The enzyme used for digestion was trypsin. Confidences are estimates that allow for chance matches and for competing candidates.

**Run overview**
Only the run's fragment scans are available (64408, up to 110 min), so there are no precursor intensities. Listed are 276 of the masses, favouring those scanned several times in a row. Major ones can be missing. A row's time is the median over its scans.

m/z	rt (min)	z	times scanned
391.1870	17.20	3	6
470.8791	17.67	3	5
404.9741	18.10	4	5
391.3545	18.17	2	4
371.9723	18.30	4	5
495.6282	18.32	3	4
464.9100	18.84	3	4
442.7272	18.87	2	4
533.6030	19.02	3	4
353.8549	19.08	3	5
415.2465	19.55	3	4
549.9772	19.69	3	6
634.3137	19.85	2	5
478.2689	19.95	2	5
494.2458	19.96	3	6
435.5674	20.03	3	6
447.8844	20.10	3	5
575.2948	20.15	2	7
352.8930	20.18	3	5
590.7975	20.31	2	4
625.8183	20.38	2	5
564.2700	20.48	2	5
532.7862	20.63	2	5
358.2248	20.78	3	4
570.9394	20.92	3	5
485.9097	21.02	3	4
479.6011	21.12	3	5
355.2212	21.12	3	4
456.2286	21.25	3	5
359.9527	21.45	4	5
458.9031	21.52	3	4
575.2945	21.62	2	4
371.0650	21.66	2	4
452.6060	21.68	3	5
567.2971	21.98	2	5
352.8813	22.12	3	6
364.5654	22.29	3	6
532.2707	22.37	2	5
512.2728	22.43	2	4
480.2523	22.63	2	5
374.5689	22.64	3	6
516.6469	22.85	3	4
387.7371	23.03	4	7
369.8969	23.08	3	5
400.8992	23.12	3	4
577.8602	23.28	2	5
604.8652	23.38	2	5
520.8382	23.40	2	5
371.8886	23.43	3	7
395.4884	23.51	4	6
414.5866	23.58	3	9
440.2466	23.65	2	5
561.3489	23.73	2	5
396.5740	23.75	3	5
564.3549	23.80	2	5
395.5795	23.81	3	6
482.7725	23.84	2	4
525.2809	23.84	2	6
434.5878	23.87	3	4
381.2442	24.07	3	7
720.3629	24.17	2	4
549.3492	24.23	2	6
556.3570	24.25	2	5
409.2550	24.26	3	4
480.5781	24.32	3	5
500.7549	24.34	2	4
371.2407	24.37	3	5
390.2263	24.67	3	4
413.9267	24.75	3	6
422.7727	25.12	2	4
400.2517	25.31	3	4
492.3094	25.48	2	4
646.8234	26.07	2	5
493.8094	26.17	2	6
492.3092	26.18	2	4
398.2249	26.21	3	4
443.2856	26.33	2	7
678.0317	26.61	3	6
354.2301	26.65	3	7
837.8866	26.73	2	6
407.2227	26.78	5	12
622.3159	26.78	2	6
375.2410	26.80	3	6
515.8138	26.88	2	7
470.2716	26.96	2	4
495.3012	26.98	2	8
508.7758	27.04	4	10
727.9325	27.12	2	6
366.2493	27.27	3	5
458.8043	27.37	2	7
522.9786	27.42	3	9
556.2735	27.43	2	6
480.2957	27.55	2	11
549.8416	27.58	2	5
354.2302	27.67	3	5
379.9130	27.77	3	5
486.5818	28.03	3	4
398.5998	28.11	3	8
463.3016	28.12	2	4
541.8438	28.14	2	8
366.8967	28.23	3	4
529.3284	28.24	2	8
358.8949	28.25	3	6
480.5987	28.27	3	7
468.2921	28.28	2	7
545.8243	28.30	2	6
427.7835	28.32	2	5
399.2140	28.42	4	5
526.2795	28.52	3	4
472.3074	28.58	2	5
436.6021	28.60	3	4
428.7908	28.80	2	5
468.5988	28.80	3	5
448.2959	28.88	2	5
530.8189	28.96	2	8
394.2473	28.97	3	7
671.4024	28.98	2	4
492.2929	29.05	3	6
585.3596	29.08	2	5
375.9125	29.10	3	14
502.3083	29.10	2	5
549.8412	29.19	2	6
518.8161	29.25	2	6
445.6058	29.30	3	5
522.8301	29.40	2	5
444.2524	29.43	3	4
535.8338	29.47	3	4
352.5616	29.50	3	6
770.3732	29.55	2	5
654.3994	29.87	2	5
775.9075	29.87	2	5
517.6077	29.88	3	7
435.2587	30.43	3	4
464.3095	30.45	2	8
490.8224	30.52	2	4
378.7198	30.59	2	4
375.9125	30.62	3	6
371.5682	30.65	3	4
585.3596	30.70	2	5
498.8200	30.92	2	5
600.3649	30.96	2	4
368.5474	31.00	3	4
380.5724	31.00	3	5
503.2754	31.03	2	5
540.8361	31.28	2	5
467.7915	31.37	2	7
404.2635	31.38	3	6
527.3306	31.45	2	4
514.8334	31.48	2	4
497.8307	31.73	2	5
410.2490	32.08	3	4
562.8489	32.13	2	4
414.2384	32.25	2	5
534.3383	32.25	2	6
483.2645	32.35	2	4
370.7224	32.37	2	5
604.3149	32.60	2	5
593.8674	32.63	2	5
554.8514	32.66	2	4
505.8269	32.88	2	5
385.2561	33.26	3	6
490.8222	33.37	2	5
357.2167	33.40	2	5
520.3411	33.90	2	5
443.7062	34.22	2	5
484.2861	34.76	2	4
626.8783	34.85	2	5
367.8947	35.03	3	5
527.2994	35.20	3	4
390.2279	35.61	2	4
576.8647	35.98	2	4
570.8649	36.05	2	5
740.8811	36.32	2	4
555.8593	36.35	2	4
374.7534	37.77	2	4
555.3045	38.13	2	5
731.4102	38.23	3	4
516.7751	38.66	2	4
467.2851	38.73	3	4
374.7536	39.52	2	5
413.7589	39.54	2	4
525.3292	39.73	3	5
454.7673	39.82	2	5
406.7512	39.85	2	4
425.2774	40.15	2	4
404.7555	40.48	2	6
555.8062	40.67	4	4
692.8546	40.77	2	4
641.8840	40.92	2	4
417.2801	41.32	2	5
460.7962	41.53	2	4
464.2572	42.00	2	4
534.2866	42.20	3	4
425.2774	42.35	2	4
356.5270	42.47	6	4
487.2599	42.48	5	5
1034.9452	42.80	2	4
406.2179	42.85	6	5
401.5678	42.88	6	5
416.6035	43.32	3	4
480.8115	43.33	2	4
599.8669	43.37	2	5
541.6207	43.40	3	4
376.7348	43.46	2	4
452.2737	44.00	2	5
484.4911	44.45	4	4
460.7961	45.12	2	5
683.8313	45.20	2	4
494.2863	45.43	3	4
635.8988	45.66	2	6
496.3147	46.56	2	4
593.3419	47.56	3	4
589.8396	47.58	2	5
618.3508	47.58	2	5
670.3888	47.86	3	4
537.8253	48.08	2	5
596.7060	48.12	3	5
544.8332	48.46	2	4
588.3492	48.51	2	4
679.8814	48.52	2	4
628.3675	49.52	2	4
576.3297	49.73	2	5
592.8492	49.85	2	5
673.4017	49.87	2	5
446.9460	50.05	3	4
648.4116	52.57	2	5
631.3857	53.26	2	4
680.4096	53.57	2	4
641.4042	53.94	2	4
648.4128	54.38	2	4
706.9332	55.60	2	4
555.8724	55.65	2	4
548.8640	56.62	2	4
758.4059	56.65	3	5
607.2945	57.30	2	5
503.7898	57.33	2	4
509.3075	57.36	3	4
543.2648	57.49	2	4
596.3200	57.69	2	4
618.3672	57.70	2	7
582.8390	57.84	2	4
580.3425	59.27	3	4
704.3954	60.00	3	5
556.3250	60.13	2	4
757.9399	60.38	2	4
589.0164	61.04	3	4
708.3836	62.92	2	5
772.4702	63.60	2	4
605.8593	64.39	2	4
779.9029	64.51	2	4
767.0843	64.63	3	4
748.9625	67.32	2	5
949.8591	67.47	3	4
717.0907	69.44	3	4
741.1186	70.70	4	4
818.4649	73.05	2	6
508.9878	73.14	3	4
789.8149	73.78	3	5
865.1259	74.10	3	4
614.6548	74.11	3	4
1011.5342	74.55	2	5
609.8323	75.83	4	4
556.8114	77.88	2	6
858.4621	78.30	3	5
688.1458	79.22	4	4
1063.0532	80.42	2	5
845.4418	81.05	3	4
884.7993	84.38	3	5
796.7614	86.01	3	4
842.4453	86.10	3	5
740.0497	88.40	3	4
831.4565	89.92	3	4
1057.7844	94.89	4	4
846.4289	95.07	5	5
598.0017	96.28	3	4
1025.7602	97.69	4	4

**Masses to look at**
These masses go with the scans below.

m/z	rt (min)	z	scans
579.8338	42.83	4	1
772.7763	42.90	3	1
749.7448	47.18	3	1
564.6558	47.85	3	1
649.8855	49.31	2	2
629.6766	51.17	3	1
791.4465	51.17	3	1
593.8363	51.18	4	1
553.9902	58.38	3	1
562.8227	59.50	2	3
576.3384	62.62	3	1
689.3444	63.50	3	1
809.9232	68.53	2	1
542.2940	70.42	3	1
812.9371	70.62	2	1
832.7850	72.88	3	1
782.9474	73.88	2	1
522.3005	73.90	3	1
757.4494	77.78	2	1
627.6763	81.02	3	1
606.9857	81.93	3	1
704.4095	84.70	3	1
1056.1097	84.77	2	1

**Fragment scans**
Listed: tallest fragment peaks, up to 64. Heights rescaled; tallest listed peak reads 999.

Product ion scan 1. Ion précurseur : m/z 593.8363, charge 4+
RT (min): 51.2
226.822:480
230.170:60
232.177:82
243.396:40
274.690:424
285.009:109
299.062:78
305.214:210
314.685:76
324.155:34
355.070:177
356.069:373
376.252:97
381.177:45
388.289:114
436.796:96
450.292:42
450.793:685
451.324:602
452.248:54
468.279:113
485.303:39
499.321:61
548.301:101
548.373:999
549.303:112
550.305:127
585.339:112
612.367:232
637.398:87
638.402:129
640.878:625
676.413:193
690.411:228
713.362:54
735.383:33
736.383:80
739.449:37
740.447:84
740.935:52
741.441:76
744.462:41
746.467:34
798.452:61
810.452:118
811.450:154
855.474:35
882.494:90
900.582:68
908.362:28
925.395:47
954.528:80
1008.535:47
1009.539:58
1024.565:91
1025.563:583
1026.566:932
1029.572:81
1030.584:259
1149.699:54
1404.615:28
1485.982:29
Peptide: [+304.2071]-YK[+304.2071]PPEGVTDNDPK[+304.2071]
Confidence: 99%
Peak identities:
- 451.32: y1
- 548.37: y2
- 274.69: y2++
- 468.28: b1
- 900.58: b2
- 450.79: b2++
- 499.32: b3++
- 612.37: b5++
- 640.88: b6++
- 690.41: b7++
- 740.94: b8++
- 798.45: b9++
- 855.47: b10++
- 324.16: PPE internal
- 381.18: PPEG internal
- 305.21: whole tag
- 741.44: b8++ iso1

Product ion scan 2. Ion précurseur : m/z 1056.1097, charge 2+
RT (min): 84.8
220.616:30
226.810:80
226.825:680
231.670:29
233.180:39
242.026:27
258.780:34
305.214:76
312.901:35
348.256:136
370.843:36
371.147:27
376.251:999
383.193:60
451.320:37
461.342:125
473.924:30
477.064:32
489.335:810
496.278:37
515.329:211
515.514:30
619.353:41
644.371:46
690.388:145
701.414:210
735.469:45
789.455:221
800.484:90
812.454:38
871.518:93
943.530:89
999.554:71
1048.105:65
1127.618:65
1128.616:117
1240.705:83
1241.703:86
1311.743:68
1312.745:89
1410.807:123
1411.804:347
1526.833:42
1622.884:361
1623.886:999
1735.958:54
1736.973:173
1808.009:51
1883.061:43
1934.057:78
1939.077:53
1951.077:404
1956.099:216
Peptide: [+304.2071]-AIPDVALQQNIEGLVAR
Confidence: 99%
Peak identities:
- 515.33: y5
- 644.37: y6
- 999.55: y9
- 1127.62: y10
- 1311.74: y12
- 1410.81: y13
- 1622.88: y15
- 1735.96: y16
- 376.25: b1
- 489.34: b2
- 701.41: b4
- 800.48: b5
- 871.52: b6
- 348.26: a1
- 461.34: a2
- 383.19: PDVA internal
- 496.28: PDVAL internal
- 305.21: whole tag
- 1312.75: y12 iso1

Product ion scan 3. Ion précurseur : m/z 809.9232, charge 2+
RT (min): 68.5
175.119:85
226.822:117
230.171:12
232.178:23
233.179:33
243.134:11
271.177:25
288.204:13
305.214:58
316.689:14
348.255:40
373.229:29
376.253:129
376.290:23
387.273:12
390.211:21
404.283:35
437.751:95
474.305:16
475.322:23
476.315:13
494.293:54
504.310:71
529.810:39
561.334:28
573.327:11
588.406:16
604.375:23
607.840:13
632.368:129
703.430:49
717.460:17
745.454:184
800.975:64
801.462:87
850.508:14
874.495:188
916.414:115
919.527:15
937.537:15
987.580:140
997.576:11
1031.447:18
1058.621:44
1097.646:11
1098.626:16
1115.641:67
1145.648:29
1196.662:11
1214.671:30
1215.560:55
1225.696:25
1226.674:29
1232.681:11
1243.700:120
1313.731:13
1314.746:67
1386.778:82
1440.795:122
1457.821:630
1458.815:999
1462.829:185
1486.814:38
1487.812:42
Peptide: [+304.2071]-VALDFSYEQSR
Confidence: 90%
Peak identities:
- 175.12: y1
- 390.21: y3
- 916.41: y7
- 1031.45: y8
- 1215.56: y10
- 404.28: b1
- 475.32: b2
- 588.41: b3
- 703.43: b4
- 850.51: b5
- 937.54: b6
- 919.53: b6-H2O
- 376.29: a1
- 305.21: whole tag

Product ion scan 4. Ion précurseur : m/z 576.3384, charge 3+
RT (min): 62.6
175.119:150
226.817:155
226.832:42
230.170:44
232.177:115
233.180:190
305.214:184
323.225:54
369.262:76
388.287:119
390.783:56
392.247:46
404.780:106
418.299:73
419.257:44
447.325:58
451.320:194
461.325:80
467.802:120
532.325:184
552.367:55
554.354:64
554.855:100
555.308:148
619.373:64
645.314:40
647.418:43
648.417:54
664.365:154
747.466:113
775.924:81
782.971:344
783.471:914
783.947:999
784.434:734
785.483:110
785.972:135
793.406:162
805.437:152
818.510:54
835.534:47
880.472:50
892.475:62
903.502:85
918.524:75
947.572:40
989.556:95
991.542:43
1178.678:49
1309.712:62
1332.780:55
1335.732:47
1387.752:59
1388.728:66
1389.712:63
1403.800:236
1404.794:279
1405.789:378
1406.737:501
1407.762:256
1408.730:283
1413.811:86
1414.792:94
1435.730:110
Peptide: [+304.2071]-LMDEVVK[+304.2071]ER
Confidence: 90%
Peak identities:
- 175.12: y1
- 835.53: y4
- 467.80: y5++
- 532.33: y6++
- 1178.68: y7
- 1309.71: y8
- 418.30: b1
- 664.37: b3
- 793.41: b4
- 892.48: b5
- 991.54: b6
- 818.51: y4-NH3
- 305.21: whole tag

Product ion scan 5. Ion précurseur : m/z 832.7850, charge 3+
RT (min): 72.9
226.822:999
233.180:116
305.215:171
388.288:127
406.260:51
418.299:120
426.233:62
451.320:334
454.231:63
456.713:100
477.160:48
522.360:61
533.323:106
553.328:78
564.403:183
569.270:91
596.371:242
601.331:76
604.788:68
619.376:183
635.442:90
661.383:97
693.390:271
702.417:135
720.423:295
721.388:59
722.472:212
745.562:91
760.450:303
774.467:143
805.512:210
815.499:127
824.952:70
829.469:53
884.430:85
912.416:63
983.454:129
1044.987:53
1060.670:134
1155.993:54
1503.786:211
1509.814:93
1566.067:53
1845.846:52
Peptide: [+304.2071]-TFC[+47.9847]AHAPGAVEPLQSAIK[+304.2071]
Confidence: 85%
Peak identities:
- 451.32: y1
- 564.40: y2
- 635.44: y3
- 722.47: y4
- 1060.67: y7
- 406.26: b1
- 553.33: b2
- 912.42: b5
- 456.71: b5++
- 983.45: b6
- 569.27: b8++
- 604.79: b9++
- 884.43: a5
- 426.23: PLQS internal
- 454.23: PGAVE internal
- 305.22: whole tag

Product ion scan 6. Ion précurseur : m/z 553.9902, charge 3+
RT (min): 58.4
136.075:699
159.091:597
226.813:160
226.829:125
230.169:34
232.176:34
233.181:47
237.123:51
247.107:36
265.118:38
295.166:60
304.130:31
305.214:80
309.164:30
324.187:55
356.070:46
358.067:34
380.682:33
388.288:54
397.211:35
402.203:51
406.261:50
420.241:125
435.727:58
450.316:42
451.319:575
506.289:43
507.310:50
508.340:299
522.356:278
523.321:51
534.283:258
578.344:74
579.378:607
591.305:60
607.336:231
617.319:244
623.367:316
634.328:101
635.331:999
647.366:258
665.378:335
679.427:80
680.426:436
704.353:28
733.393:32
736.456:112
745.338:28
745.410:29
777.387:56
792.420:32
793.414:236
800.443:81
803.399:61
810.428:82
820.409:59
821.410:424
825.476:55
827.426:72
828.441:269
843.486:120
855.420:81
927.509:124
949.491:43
Peptide: no confident match

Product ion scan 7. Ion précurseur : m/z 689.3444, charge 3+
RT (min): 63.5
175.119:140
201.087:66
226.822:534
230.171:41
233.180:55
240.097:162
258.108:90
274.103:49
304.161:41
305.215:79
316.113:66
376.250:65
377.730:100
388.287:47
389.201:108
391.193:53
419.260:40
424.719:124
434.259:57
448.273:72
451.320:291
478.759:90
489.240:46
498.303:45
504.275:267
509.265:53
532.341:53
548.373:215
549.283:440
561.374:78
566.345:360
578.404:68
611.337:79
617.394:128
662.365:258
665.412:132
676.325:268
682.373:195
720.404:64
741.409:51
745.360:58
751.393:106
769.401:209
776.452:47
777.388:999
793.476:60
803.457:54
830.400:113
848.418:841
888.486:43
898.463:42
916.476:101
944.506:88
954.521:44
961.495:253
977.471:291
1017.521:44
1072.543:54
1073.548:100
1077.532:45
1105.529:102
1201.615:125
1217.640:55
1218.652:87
Peptide: [+304.2071]-EDIDAEQLATGDLSER
Confidence: 99%
Peak identities:
- 175.12: y1
- 304.16: y2
- 391.19: y3
- 504.28: y4
- 676.33: y6
- 961.50: y9
- 434.26: b1
- 549.28: b2
- 662.37: b3
- 777.39: b4
- 977.47: b6
- 1105.53: b7
- 830.40: y8-H2O
- 1077.53: a7
- 201.09: AE internal
- 240.10: EQ-H2O internal
- 258.11: EQ internal
- 274.10: TGD internal
- 316.11: DAE internal
- 305.22: whole tag

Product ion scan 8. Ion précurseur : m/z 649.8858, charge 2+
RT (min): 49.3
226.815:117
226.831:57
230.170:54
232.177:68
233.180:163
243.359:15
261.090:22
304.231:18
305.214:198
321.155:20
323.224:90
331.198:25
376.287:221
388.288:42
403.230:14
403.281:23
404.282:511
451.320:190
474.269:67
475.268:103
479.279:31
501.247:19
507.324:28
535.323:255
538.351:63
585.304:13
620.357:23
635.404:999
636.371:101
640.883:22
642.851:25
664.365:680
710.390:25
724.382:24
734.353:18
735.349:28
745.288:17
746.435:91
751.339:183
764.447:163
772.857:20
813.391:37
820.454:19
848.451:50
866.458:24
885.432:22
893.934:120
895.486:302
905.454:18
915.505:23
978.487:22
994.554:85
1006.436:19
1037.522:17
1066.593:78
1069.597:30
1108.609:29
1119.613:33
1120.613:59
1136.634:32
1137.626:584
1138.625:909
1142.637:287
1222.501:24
Peptide: no reliable match

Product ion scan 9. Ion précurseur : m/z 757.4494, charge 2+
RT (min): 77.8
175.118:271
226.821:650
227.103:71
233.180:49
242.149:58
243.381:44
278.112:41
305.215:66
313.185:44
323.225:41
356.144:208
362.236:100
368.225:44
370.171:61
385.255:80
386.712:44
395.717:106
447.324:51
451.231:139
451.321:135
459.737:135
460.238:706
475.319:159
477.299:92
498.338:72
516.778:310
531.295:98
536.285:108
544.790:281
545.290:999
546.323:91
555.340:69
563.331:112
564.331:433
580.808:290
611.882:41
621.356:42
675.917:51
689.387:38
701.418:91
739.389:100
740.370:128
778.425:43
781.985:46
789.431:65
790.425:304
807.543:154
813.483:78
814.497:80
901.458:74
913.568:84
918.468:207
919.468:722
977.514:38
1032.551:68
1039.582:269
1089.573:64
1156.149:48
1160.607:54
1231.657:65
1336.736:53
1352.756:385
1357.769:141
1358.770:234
Peptide: [+304.2071]-GIPELVLTPDR
Confidence: 90%
Peak identities:
- 175.12: y1
- 813.48: y7
- 1039.58: y9
- 362.24: b1
- 475.32: b2
- 701.42: b4
- 814.50: b5
- 913.57: b6
- 370.17: y3-NH3
- 447.32: a2
- 305.22: whole tag

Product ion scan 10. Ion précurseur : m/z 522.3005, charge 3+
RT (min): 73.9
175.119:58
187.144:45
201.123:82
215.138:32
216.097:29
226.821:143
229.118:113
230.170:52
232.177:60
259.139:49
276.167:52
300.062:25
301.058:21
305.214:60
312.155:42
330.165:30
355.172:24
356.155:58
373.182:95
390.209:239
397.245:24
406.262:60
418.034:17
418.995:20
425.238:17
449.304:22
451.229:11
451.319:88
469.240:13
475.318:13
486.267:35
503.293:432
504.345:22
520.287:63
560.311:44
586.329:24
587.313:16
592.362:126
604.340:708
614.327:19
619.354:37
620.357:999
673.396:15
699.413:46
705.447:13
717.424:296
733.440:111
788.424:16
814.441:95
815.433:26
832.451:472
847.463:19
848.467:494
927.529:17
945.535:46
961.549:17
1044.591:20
Peptide: [+304.2071]-TDVLDLTINTR
Confidence: 99%
Peak identities:
- 175.12: y1
- 276.17: y2
- 390.21: y3
- 503.29: y4
- 604.34: y5
- 717.42: y6
- 832.45: y7
- 945.54: y8
- 406.26: b1
- 620.36: b3
- 733.44: b4
- 848.47: b5
- 961.55: b6
- 259.14: y2-NH3
- 373.18: y3-NH3
- 486.27: y4-NH3
- 586.33: y5-H2O
- 587.31: y5-NH3
- 699.41: y6-H2O
- 814.44: y7-H2O
- 927.53: y8-H2O
- 592.36: a3
- 705.45: a4
- 187.14: LT-CO internal
- 201.12: LD-CO internal
- 215.14: LT internal
- 216.10: NT internal
- 229.12: LD internal
- 312.16: DLT-H2O internal
- 330.17: DLT internal
- 305.21: whole tag

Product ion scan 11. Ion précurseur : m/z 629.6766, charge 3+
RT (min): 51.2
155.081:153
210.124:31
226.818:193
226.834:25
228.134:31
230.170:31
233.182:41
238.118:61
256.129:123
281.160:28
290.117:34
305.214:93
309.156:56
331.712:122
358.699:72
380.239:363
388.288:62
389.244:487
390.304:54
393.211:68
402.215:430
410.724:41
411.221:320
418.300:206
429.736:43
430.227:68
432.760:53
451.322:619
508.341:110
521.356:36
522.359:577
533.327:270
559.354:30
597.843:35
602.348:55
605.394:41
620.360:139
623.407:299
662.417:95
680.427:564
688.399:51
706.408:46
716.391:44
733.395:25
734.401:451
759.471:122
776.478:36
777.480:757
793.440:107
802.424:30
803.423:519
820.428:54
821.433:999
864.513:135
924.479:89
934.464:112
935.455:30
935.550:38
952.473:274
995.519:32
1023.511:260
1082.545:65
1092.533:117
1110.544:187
Peptide: [+304.2071]-IDSNSMASPGTAK[+304.2071]
Confidence: 99%
Peak identities:
- 451.32: y1
- 522.36: y2
- 623.41: y3
- 680.43: y4
- 777.48: y5
- 389.24: y5++
- 864.51: y6
- 432.76: y6++
- 935.55: y7
- 418.30: b1
- 533.33: b2
- 620.36: b3
- 734.40: b4
- 821.43: b5
- 952.47: b6
- 1023.51: b7
- 1110.54: b8
- 605.39: y3-H2O
- 662.42: y4-H2O
- 331.71: y4-H2O++
- 759.47: y5-H2O
- 380.24: y5-H2O++
- 602.35: b3-H2O
- 716.39: b4-H2O
- 803.42: b5-H2O
- 934.46: b6-H2O
- 935.46: b6-NH3
- 1092.53: b8-H2O
- 390.30: a1
- 706.41: a4
- 793.44: a5
- 924.48: a6
- 995.52: a7
- 1082.55: a8
- 155.08: PG internal
- 238.12: ASP-H2O internal
- 256.13: ASP internal
- 290.12: SMA internal
- 305.21: whole tag

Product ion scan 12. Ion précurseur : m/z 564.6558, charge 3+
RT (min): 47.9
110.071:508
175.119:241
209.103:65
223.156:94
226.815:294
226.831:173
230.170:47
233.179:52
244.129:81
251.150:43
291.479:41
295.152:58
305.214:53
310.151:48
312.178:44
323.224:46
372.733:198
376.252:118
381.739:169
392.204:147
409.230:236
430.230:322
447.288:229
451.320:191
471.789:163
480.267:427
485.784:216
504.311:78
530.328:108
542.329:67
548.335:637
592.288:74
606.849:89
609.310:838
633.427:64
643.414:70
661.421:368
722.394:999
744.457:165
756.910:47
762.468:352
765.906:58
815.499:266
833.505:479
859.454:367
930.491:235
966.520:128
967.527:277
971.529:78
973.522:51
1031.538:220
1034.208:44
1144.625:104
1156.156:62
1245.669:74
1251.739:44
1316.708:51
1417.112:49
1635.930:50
Peptide: [+304.2071]-AATLTAHIEAPHR
Confidence: 99%
Peak identities:
- 175.12: y1
- 312.18: y2
- 409.23: y3
- 480.27: y4
- 609.31: y5
- 722.39: y6
- 859.45: y7
- 430.23: y7++
- 930.49: y8
- 1031.54: y9
- 1144.63: y10
- 1245.67: y11
- 1316.71: y12
- 376.25: b1
- 447.29: b2
- 548.34: b3
- 661.42: b4
- 762.47: b5
- 833.51: b6
- 485.78: b7++
- 542.33: b8++
- 606.85: b9++
- 295.15: y2-NH3
- 392.20: y3-NH3
- 592.29: y5-NH3
- 530.33: b3-H2O
- 643.41: b4-H2O
- 744.46: b5-H2O
- 815.50: b6-H2O
- 633.43: a4
- 209.10: AH internal
- 223.16: HI-CO internal
- 251.15: HI internal
- 310.15: TAH internal
- 110.07: immonium H
- 305.21: whole tag

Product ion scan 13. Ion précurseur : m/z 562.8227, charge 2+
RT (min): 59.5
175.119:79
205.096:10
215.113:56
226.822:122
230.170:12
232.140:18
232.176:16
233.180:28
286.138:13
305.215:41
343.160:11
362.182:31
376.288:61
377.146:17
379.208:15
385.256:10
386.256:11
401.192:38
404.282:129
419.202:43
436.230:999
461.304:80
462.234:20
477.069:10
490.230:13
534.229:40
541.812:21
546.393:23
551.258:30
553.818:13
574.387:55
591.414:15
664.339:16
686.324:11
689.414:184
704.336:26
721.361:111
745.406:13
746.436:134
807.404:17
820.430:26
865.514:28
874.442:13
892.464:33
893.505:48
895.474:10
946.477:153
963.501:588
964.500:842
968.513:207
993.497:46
Peptide: [+304.2071]-VGIN[+0.9840]GFGR
Confidence: 99%
Peak identities:
- 175.12: y1
- 232.14: y2
- 379.21: y3
- 436.23: y4
- 551.26: y5
- 664.34: y6
- 721.36: y7
- 404.28: b1
- 461.30: b2
- 574.39: b3
- 689.41: b4
- 746.44: b5
- 893.51: b6
- 215.11: y2-NH3
- 362.18: y3-NH3
- 419.20: y4-NH3
- 534.23: y5-NH3
- 704.34: y7-NH3
- 376.29: a1
- 546.39: a3
- 865.51: a6
- 553.82: prec-H2O++
- 205.10: GF internal
- 286.14: GIN[+0.9840] internal
- 343.16: GIN[+0.9840]G internal
- 377.15: N[+0.9840]GFG internal
- 305.22: whole tag

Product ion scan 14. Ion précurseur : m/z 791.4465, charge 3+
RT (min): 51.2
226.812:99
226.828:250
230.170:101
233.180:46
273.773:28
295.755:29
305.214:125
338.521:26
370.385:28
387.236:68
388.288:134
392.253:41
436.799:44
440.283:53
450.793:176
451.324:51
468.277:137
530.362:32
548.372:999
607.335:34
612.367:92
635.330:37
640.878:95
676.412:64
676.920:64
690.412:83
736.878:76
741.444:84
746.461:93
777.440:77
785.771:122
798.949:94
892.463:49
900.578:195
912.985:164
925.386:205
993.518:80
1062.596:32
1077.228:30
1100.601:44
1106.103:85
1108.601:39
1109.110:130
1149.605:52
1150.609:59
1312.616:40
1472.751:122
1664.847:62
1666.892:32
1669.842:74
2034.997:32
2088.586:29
The same neutral mass as scan 1, in a different charge state and at about the same time. Shared peaks include scan 1's b1, b2, b2++, b5++, b6++, b7++, y1 and y2.
Peptide: [+304.2071]-YK[+304.2071]PPEGVTDNDPK[+304.2071]
Confidence: 99%
Peak identities:
- 451.32: y1
- 548.37: y2
- 777.44: y4
- 892.46: y5
- 993.52: y6
- 1149.61: y8
- 1472.75: y11
- 736.88: y11++
- 468.28: b1
- 900.58: b2
- 450.79: b2++
- 612.37: b5++
- 640.88: b6++
- 690.41: b7++
- 912.99: b11++
- 530.36: y2-H2O
- 440.28: a1
- 785.77: prec-NH3+++
- 305.21: whole tag
- 1150.61: y8 iso1

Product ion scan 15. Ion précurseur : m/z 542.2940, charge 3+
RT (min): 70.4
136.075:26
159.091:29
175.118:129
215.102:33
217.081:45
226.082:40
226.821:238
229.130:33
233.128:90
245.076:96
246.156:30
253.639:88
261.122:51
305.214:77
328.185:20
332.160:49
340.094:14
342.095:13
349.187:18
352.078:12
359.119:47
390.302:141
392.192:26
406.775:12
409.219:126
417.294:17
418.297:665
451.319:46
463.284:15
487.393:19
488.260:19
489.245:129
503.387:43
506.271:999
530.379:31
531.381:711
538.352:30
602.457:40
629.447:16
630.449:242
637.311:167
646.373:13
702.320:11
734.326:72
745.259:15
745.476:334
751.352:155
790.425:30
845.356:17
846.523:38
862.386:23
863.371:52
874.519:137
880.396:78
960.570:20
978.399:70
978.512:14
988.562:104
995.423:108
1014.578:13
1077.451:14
Peptide: [+304.2071]-ILVDENMPYAR
Confidence: 99%
Peak identities:
- 175.12: y1
- 246.16: y2
- 409.22: y3
- 506.27: y4
- 253.64: y4++
- 637.31: y5
- 751.35: y6
- 880.40: y7
- 995.42: y8
- 418.30: b1
- 531.38: b2
- 630.45: b3
- 745.48: b4
- 874.52: b5
- 988.56: b6
- 229.13: y2-NH3
- 392.19: y3-NH3
- 488.26: y4-H2O
- 489.25: y4-NH3
- 734.33: y6-NH3
- 862.39: y7-H2O
- 863.37: y7-NH3
- 978.40: y8-NH3
- 390.30: a1
- 503.39: a2
- 602.46: a3
- 846.52: a5
- 960.57: a6
- 215.10: VD internal
- 217.08: DE-CO internal
- 233.13: PY-CO internal
- 245.08: DE internal
- 261.12: PY internal
- 328.19: LVD internal
- 332.16: PYA internal
- 359.12: DEN internal
- 136.08: immonium Y
- 305.21: whole tag

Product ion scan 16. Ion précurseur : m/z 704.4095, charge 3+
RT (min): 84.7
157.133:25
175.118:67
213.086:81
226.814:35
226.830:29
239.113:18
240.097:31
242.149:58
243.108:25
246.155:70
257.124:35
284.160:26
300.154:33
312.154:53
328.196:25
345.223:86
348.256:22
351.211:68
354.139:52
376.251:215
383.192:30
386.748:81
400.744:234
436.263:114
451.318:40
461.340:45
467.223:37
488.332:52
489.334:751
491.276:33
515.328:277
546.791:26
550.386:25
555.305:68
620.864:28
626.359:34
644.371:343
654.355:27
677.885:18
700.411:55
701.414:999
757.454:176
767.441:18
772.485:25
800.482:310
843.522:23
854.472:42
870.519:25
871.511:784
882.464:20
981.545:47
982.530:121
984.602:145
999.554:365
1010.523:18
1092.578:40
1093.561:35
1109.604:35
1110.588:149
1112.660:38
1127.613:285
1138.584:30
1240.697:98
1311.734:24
Same neutral mass as scan 2, in a different charge state and at about the same time. The peaks in common include that scan's b4, b5, b6, y5, y6, y9, y10 and y12.
Peptide: [+304.2071]-AIPDVALQQNIEGLVAR
Confidence: 99%
Peak identities:
- 175.12: y1
- 246.16: y2
- 345.22: y3
- 515.33: y5
- 644.37: y6
- 757.45: y7
- 999.55: y9
- 1127.61: y10
- 1240.70: y11
- 1311.73: y12
- 376.25: b1
- 489.33: b2
- 701.41: b4
- 800.48: b5
- 871.51: b6
- 984.60: b7
- 1112.66: b8
- 328.20: y3-NH3
- 626.36: y6-H2O
- 854.47: y8-NH3
- 981.55: y9-H2O
- 982.53: y9-NH3
- 491.28: y9-H2O++
- 1109.60: y10-H2O
- 1110.59: y10-NH3
- 555.31: y10-H2O++
- 348.26: a1
- 461.34: a2
- 772.49: a5
- 843.52: a6
- 213.09: PD internal
- 242.15: LQ internal
- 243.11: QN internal
- 257.12: QQ internal
- 300.15: IEG internal
- 312.15: PDV internal
- 383.19: PDVA internal

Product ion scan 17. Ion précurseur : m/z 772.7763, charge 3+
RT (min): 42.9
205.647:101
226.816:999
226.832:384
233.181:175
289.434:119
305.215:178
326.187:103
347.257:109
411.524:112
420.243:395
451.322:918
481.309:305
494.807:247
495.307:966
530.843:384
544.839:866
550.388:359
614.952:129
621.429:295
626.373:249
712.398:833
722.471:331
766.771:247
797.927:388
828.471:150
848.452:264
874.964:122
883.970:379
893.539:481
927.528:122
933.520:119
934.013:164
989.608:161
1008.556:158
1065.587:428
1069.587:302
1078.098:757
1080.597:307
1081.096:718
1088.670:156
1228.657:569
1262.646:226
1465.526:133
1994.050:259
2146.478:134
Peptide: [+304.2071]-DK[+304.2071]HVYGDGNTAVK[+304.2071]
Confidence: 99%
Peak identities:
- 451.32: y1
- 550.39: y2
- 621.43: y3
- 722.47: y4
- 893.54: y6
- 1008.56: y7
- 1065.59: y8
- 1228.66: y9
- 420.24: b1
- 989.61: b3
- 495.31: b3++
- 1088.67: b4
- 544.84: b4++
- 626.37: b5++
- 712.40: b7++
- 797.93: b9++
- 848.45: b10++
- 883.97: b11++
- 874.96: b11-H2O++
- 766.77: prec-H2O+++
- 305.22: whole tag

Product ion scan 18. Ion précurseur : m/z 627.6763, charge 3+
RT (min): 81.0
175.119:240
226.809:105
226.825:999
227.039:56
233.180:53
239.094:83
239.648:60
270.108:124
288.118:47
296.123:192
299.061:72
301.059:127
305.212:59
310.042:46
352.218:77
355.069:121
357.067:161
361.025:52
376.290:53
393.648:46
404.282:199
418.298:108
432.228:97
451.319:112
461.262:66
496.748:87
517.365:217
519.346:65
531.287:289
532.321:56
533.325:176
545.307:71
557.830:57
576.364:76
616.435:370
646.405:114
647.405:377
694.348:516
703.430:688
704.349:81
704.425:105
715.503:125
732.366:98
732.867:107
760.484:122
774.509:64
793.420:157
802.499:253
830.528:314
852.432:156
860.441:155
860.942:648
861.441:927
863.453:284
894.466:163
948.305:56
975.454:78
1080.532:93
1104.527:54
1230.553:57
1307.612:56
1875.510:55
Peptide: [+304.2071]-LTGALEEAANEFRR
Confidence: 99%
Peak identities:
- 175.12: y1
- 239.65: y3++
- 863.45: y7
- 432.23: y7++
- 496.75: y8++
- 732.37: y13++
- 418.30: b1
- 519.35: b2
- 576.36: b3
- 647.41: b4
- 760.48: b5
- 461.26: y3-NH3
- 704.35: y5-NH3
- 305.21: whole tag
- 732.87: y13++ iso1

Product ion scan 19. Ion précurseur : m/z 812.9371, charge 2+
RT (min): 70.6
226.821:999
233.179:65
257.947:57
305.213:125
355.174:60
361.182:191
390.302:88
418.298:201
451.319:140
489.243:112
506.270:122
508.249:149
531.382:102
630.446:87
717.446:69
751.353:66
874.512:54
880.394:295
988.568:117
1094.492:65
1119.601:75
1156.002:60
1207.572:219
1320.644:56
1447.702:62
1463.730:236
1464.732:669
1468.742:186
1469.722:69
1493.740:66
The same neutral mass as scan 15, in a different charge state and at about the same time. Recurring here: that scan's b1, b2, b3, b5, b6, y4, y6 and y7.
Peptide: [+304.2071]-ILVDENMPYAR
Confidence: 99%
Peak identities:
- 506.27: y4
- 751.35: y6
- 880.39: y7
- 1094.49: y9
- 1207.57: y10
- 418.30: b1
- 531.38: b2
- 630.45: b3
- 874.51: b5
- 988.57: b6
- 1119.60: b7
- 489.24: y4-NH3
- 390.30: a1
- 305.21: whole tag

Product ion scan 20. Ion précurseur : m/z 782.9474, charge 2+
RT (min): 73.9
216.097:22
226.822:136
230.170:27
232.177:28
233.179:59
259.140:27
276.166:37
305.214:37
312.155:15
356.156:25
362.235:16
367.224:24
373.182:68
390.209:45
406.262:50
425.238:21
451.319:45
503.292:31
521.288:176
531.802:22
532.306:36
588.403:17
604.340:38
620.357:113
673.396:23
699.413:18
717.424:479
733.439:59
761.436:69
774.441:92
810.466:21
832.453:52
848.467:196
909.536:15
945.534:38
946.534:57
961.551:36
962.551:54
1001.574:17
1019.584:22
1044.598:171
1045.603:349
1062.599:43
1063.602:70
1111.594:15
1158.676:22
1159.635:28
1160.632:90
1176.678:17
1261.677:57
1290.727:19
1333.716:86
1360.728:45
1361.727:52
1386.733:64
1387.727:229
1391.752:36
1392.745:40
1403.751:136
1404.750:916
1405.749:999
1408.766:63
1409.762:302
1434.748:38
Same neutral mass as scan 10, at another charge and at about the same time. The peaks in common include that scan's b6, y2, y3, y4, y5, y6, y7 and y8.
Peptide: [+304.2071]-TDVLDLTINTR
Confidence: 99%
Peak identities:
- 276.17: y2
- 390.21: y3
- 503.29: y4
- 604.34: y5
- 717.42: y6
- 832.45: y7
- 945.53: y8
- 1044.60: y9
- 1159.64: y10
- 406.26: b1
- 521.29: b2
- 620.36: b3
- 733.44: b4
- 848.47: b5
- 961.55: b6
- 1062.60: b7
- 259.14: y2-NH3
- 373.18: y3-NH3
- 699.41: y6-H2O
- 305.21: whole tag

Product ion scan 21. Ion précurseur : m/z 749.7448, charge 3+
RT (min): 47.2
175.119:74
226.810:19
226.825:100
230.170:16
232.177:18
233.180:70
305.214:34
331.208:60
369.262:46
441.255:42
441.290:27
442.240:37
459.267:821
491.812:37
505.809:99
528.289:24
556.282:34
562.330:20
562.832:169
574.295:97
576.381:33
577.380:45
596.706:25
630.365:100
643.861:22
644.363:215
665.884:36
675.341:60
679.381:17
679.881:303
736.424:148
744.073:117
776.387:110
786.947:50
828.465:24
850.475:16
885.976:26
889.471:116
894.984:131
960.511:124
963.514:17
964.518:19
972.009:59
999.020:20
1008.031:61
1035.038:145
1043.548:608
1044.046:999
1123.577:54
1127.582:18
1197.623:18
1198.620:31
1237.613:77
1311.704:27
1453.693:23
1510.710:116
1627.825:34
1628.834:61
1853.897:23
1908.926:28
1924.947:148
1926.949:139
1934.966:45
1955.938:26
Peptide: [+304.2071]-K[+304.2071]GSENYALTTN[+0.9840]QGVR
Confidence: 99%
Peak identities:
- 175.12: y1
- 331.21: y3
- 459.27: y4
- 574.30: y5
- 675.34: y6
- 776.39: y7
- 889.47: y8
- 960.51: y9
- 1123.58: y10
- 1237.61: y11
- 1453.69: y13
- 1510.71: y14
- 369.26: b1++
- 441.29: b3++
- 505.81: b4++
- 562.83: b5++
- 644.36: b6++
- 679.88: b7++
- 736.42: b8++
- 786.95: b9++
- 894.98: b11++
- 441.26: y4-H2O
- 442.24: y4-NH3
- 828.47: b10-H2O++
- 885.98: b11-H2O++
- 744.07: prec-NH3+++
- 305.21: whole tag

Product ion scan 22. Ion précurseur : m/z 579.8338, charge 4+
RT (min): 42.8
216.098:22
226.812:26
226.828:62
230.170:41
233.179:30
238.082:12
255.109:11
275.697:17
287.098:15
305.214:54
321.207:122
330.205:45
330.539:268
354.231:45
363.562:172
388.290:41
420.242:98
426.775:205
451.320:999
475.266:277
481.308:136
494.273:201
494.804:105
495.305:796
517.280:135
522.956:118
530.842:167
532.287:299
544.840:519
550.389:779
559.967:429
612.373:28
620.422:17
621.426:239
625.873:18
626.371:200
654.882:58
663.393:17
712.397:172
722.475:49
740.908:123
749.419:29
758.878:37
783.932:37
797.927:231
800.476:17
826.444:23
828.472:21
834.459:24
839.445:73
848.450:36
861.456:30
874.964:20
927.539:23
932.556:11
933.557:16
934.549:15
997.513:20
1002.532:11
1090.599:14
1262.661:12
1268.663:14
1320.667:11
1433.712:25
Same neutral mass as scan 17, at another charge and at about the same time. Shared peaks include scan 17's b5++, b7++, b9++, b10++, y1, y2, y3 and y4.
Peptide: [+304.2071]-DK[+304.2071]HVYGDGNTAVK[+304.2071]
Confidence: 99%
Peak identities:
- 451.32: y1
- 550.39: y2
- 275.70: y2++
- 621.43: y3
- 722.48: y4
- 420.24: b1
- 426.78: b2++
- 495.31: b3++
- 330.54: b3+++
- 544.84: b4++
- 363.56: b4+++
- 626.37: b5++
- 654.88: b6++
- 712.40: b7++
- 475.27: b7+++
- 740.91: b8++
- 494.27: b8+++
- 797.93: b9++
- 532.29: b9+++
- 848.45: b10++
- 839.45: b10-H2O++
- 874.96: b11-H2O++
- 216.10: NT internal
- 287.10: DGN internal
- 305.21: whole tag

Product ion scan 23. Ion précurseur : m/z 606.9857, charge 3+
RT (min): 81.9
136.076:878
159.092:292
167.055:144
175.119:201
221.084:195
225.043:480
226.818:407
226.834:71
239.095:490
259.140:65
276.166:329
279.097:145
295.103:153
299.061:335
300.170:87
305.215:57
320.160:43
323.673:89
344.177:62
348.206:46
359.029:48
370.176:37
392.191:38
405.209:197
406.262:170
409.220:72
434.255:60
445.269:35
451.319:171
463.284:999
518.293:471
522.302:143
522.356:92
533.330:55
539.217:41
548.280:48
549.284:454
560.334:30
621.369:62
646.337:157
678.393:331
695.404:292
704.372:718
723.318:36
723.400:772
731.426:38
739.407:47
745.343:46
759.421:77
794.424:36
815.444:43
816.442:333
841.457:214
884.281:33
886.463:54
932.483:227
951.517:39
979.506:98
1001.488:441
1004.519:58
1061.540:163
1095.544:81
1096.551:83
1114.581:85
Peptide: [+304.2071]-TGPYYDLWLETR with an M+1 precursor
Confidence: 99%
Peak identities:
- 175.12: y1
- 276.17: y2
- 405.21: y3
- 518.29: y4
- 704.37: y5
- 932.48: y7
- 1095.54: y8
- 548.28: y8++
- 406.26: b1
- 463.28: b2
- 560.33: b3
- 723.40: b4
- 886.46: b5
- 1001.49: b6
- 1114.58: b7
- 259.14: y2-NH3
- 344.18: y5-NH3++
- 445.27: b2-H2O
- 695.40: a4
- 279.10: YD internal
- 300.17: LW internal
- 539.22: PYYD internal
- 136.08: immonium Y
- 159.09: immonium W
- 305.22: whole tag
- 1096.55: y8 iso1

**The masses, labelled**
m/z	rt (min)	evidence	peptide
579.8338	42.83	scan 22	[+304.2071]-DK[+304.2071]HVYGDGNTAVK[+304.2071]
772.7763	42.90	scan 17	[+304.2071]-DK[+304.2071]HVYGDGNTAVK[+304.2071]
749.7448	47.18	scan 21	[+304.2071]-K[+304.2071]GSENYALTTN[+0.9840]QGVR
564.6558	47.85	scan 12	[+304.2071]-AATLTAHIEAPHR
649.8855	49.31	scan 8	not assigned
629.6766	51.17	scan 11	[+304.2071]-IDSNSMASPGTAK[+304.2071]
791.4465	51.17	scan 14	[+304.2071]-YK[+304.2071]PPEGVTDNDPK[+304.2071]
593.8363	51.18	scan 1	[+304.2071]-YK[+304.2071]PPEGVTDNDPK[+304.2071]
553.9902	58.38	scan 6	not assigned
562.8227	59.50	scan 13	[+304.2071]-VGIN[+0.9840]GFGR
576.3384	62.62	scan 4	[+304.2071]-LMDEVVK[+304.2071]ER
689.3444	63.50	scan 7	[+304.2071]-EDIDAEQLATGDLSER
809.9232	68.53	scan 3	[+304.2071]-VALDFSYEQSR
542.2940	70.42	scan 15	[+304.2071]-ILVDENMPYAR
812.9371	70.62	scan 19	[+304.2071]-ILVDENMPYAR
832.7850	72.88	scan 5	[+304.2071]-TFC[+47.9847]AHAPGAVEPLQSAIK[+304.2071]
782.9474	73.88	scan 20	[+304.2071]-TDVLDLTINTR
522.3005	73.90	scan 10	[+304.2071]-TDVLDLTINTR
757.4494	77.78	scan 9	[+304.2071]-GIPELVLTPDR
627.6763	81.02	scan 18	[+304.2071]-LTGALEEAANEFRR
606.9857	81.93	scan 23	[+304.2071]-TGPYYDLWLETR with an M+1 precursor
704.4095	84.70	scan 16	[+304.2071]-AIPDVALQQNIEGLVAR
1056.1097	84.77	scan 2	[+304.2071]-AIPDVALQQNIEGLVAR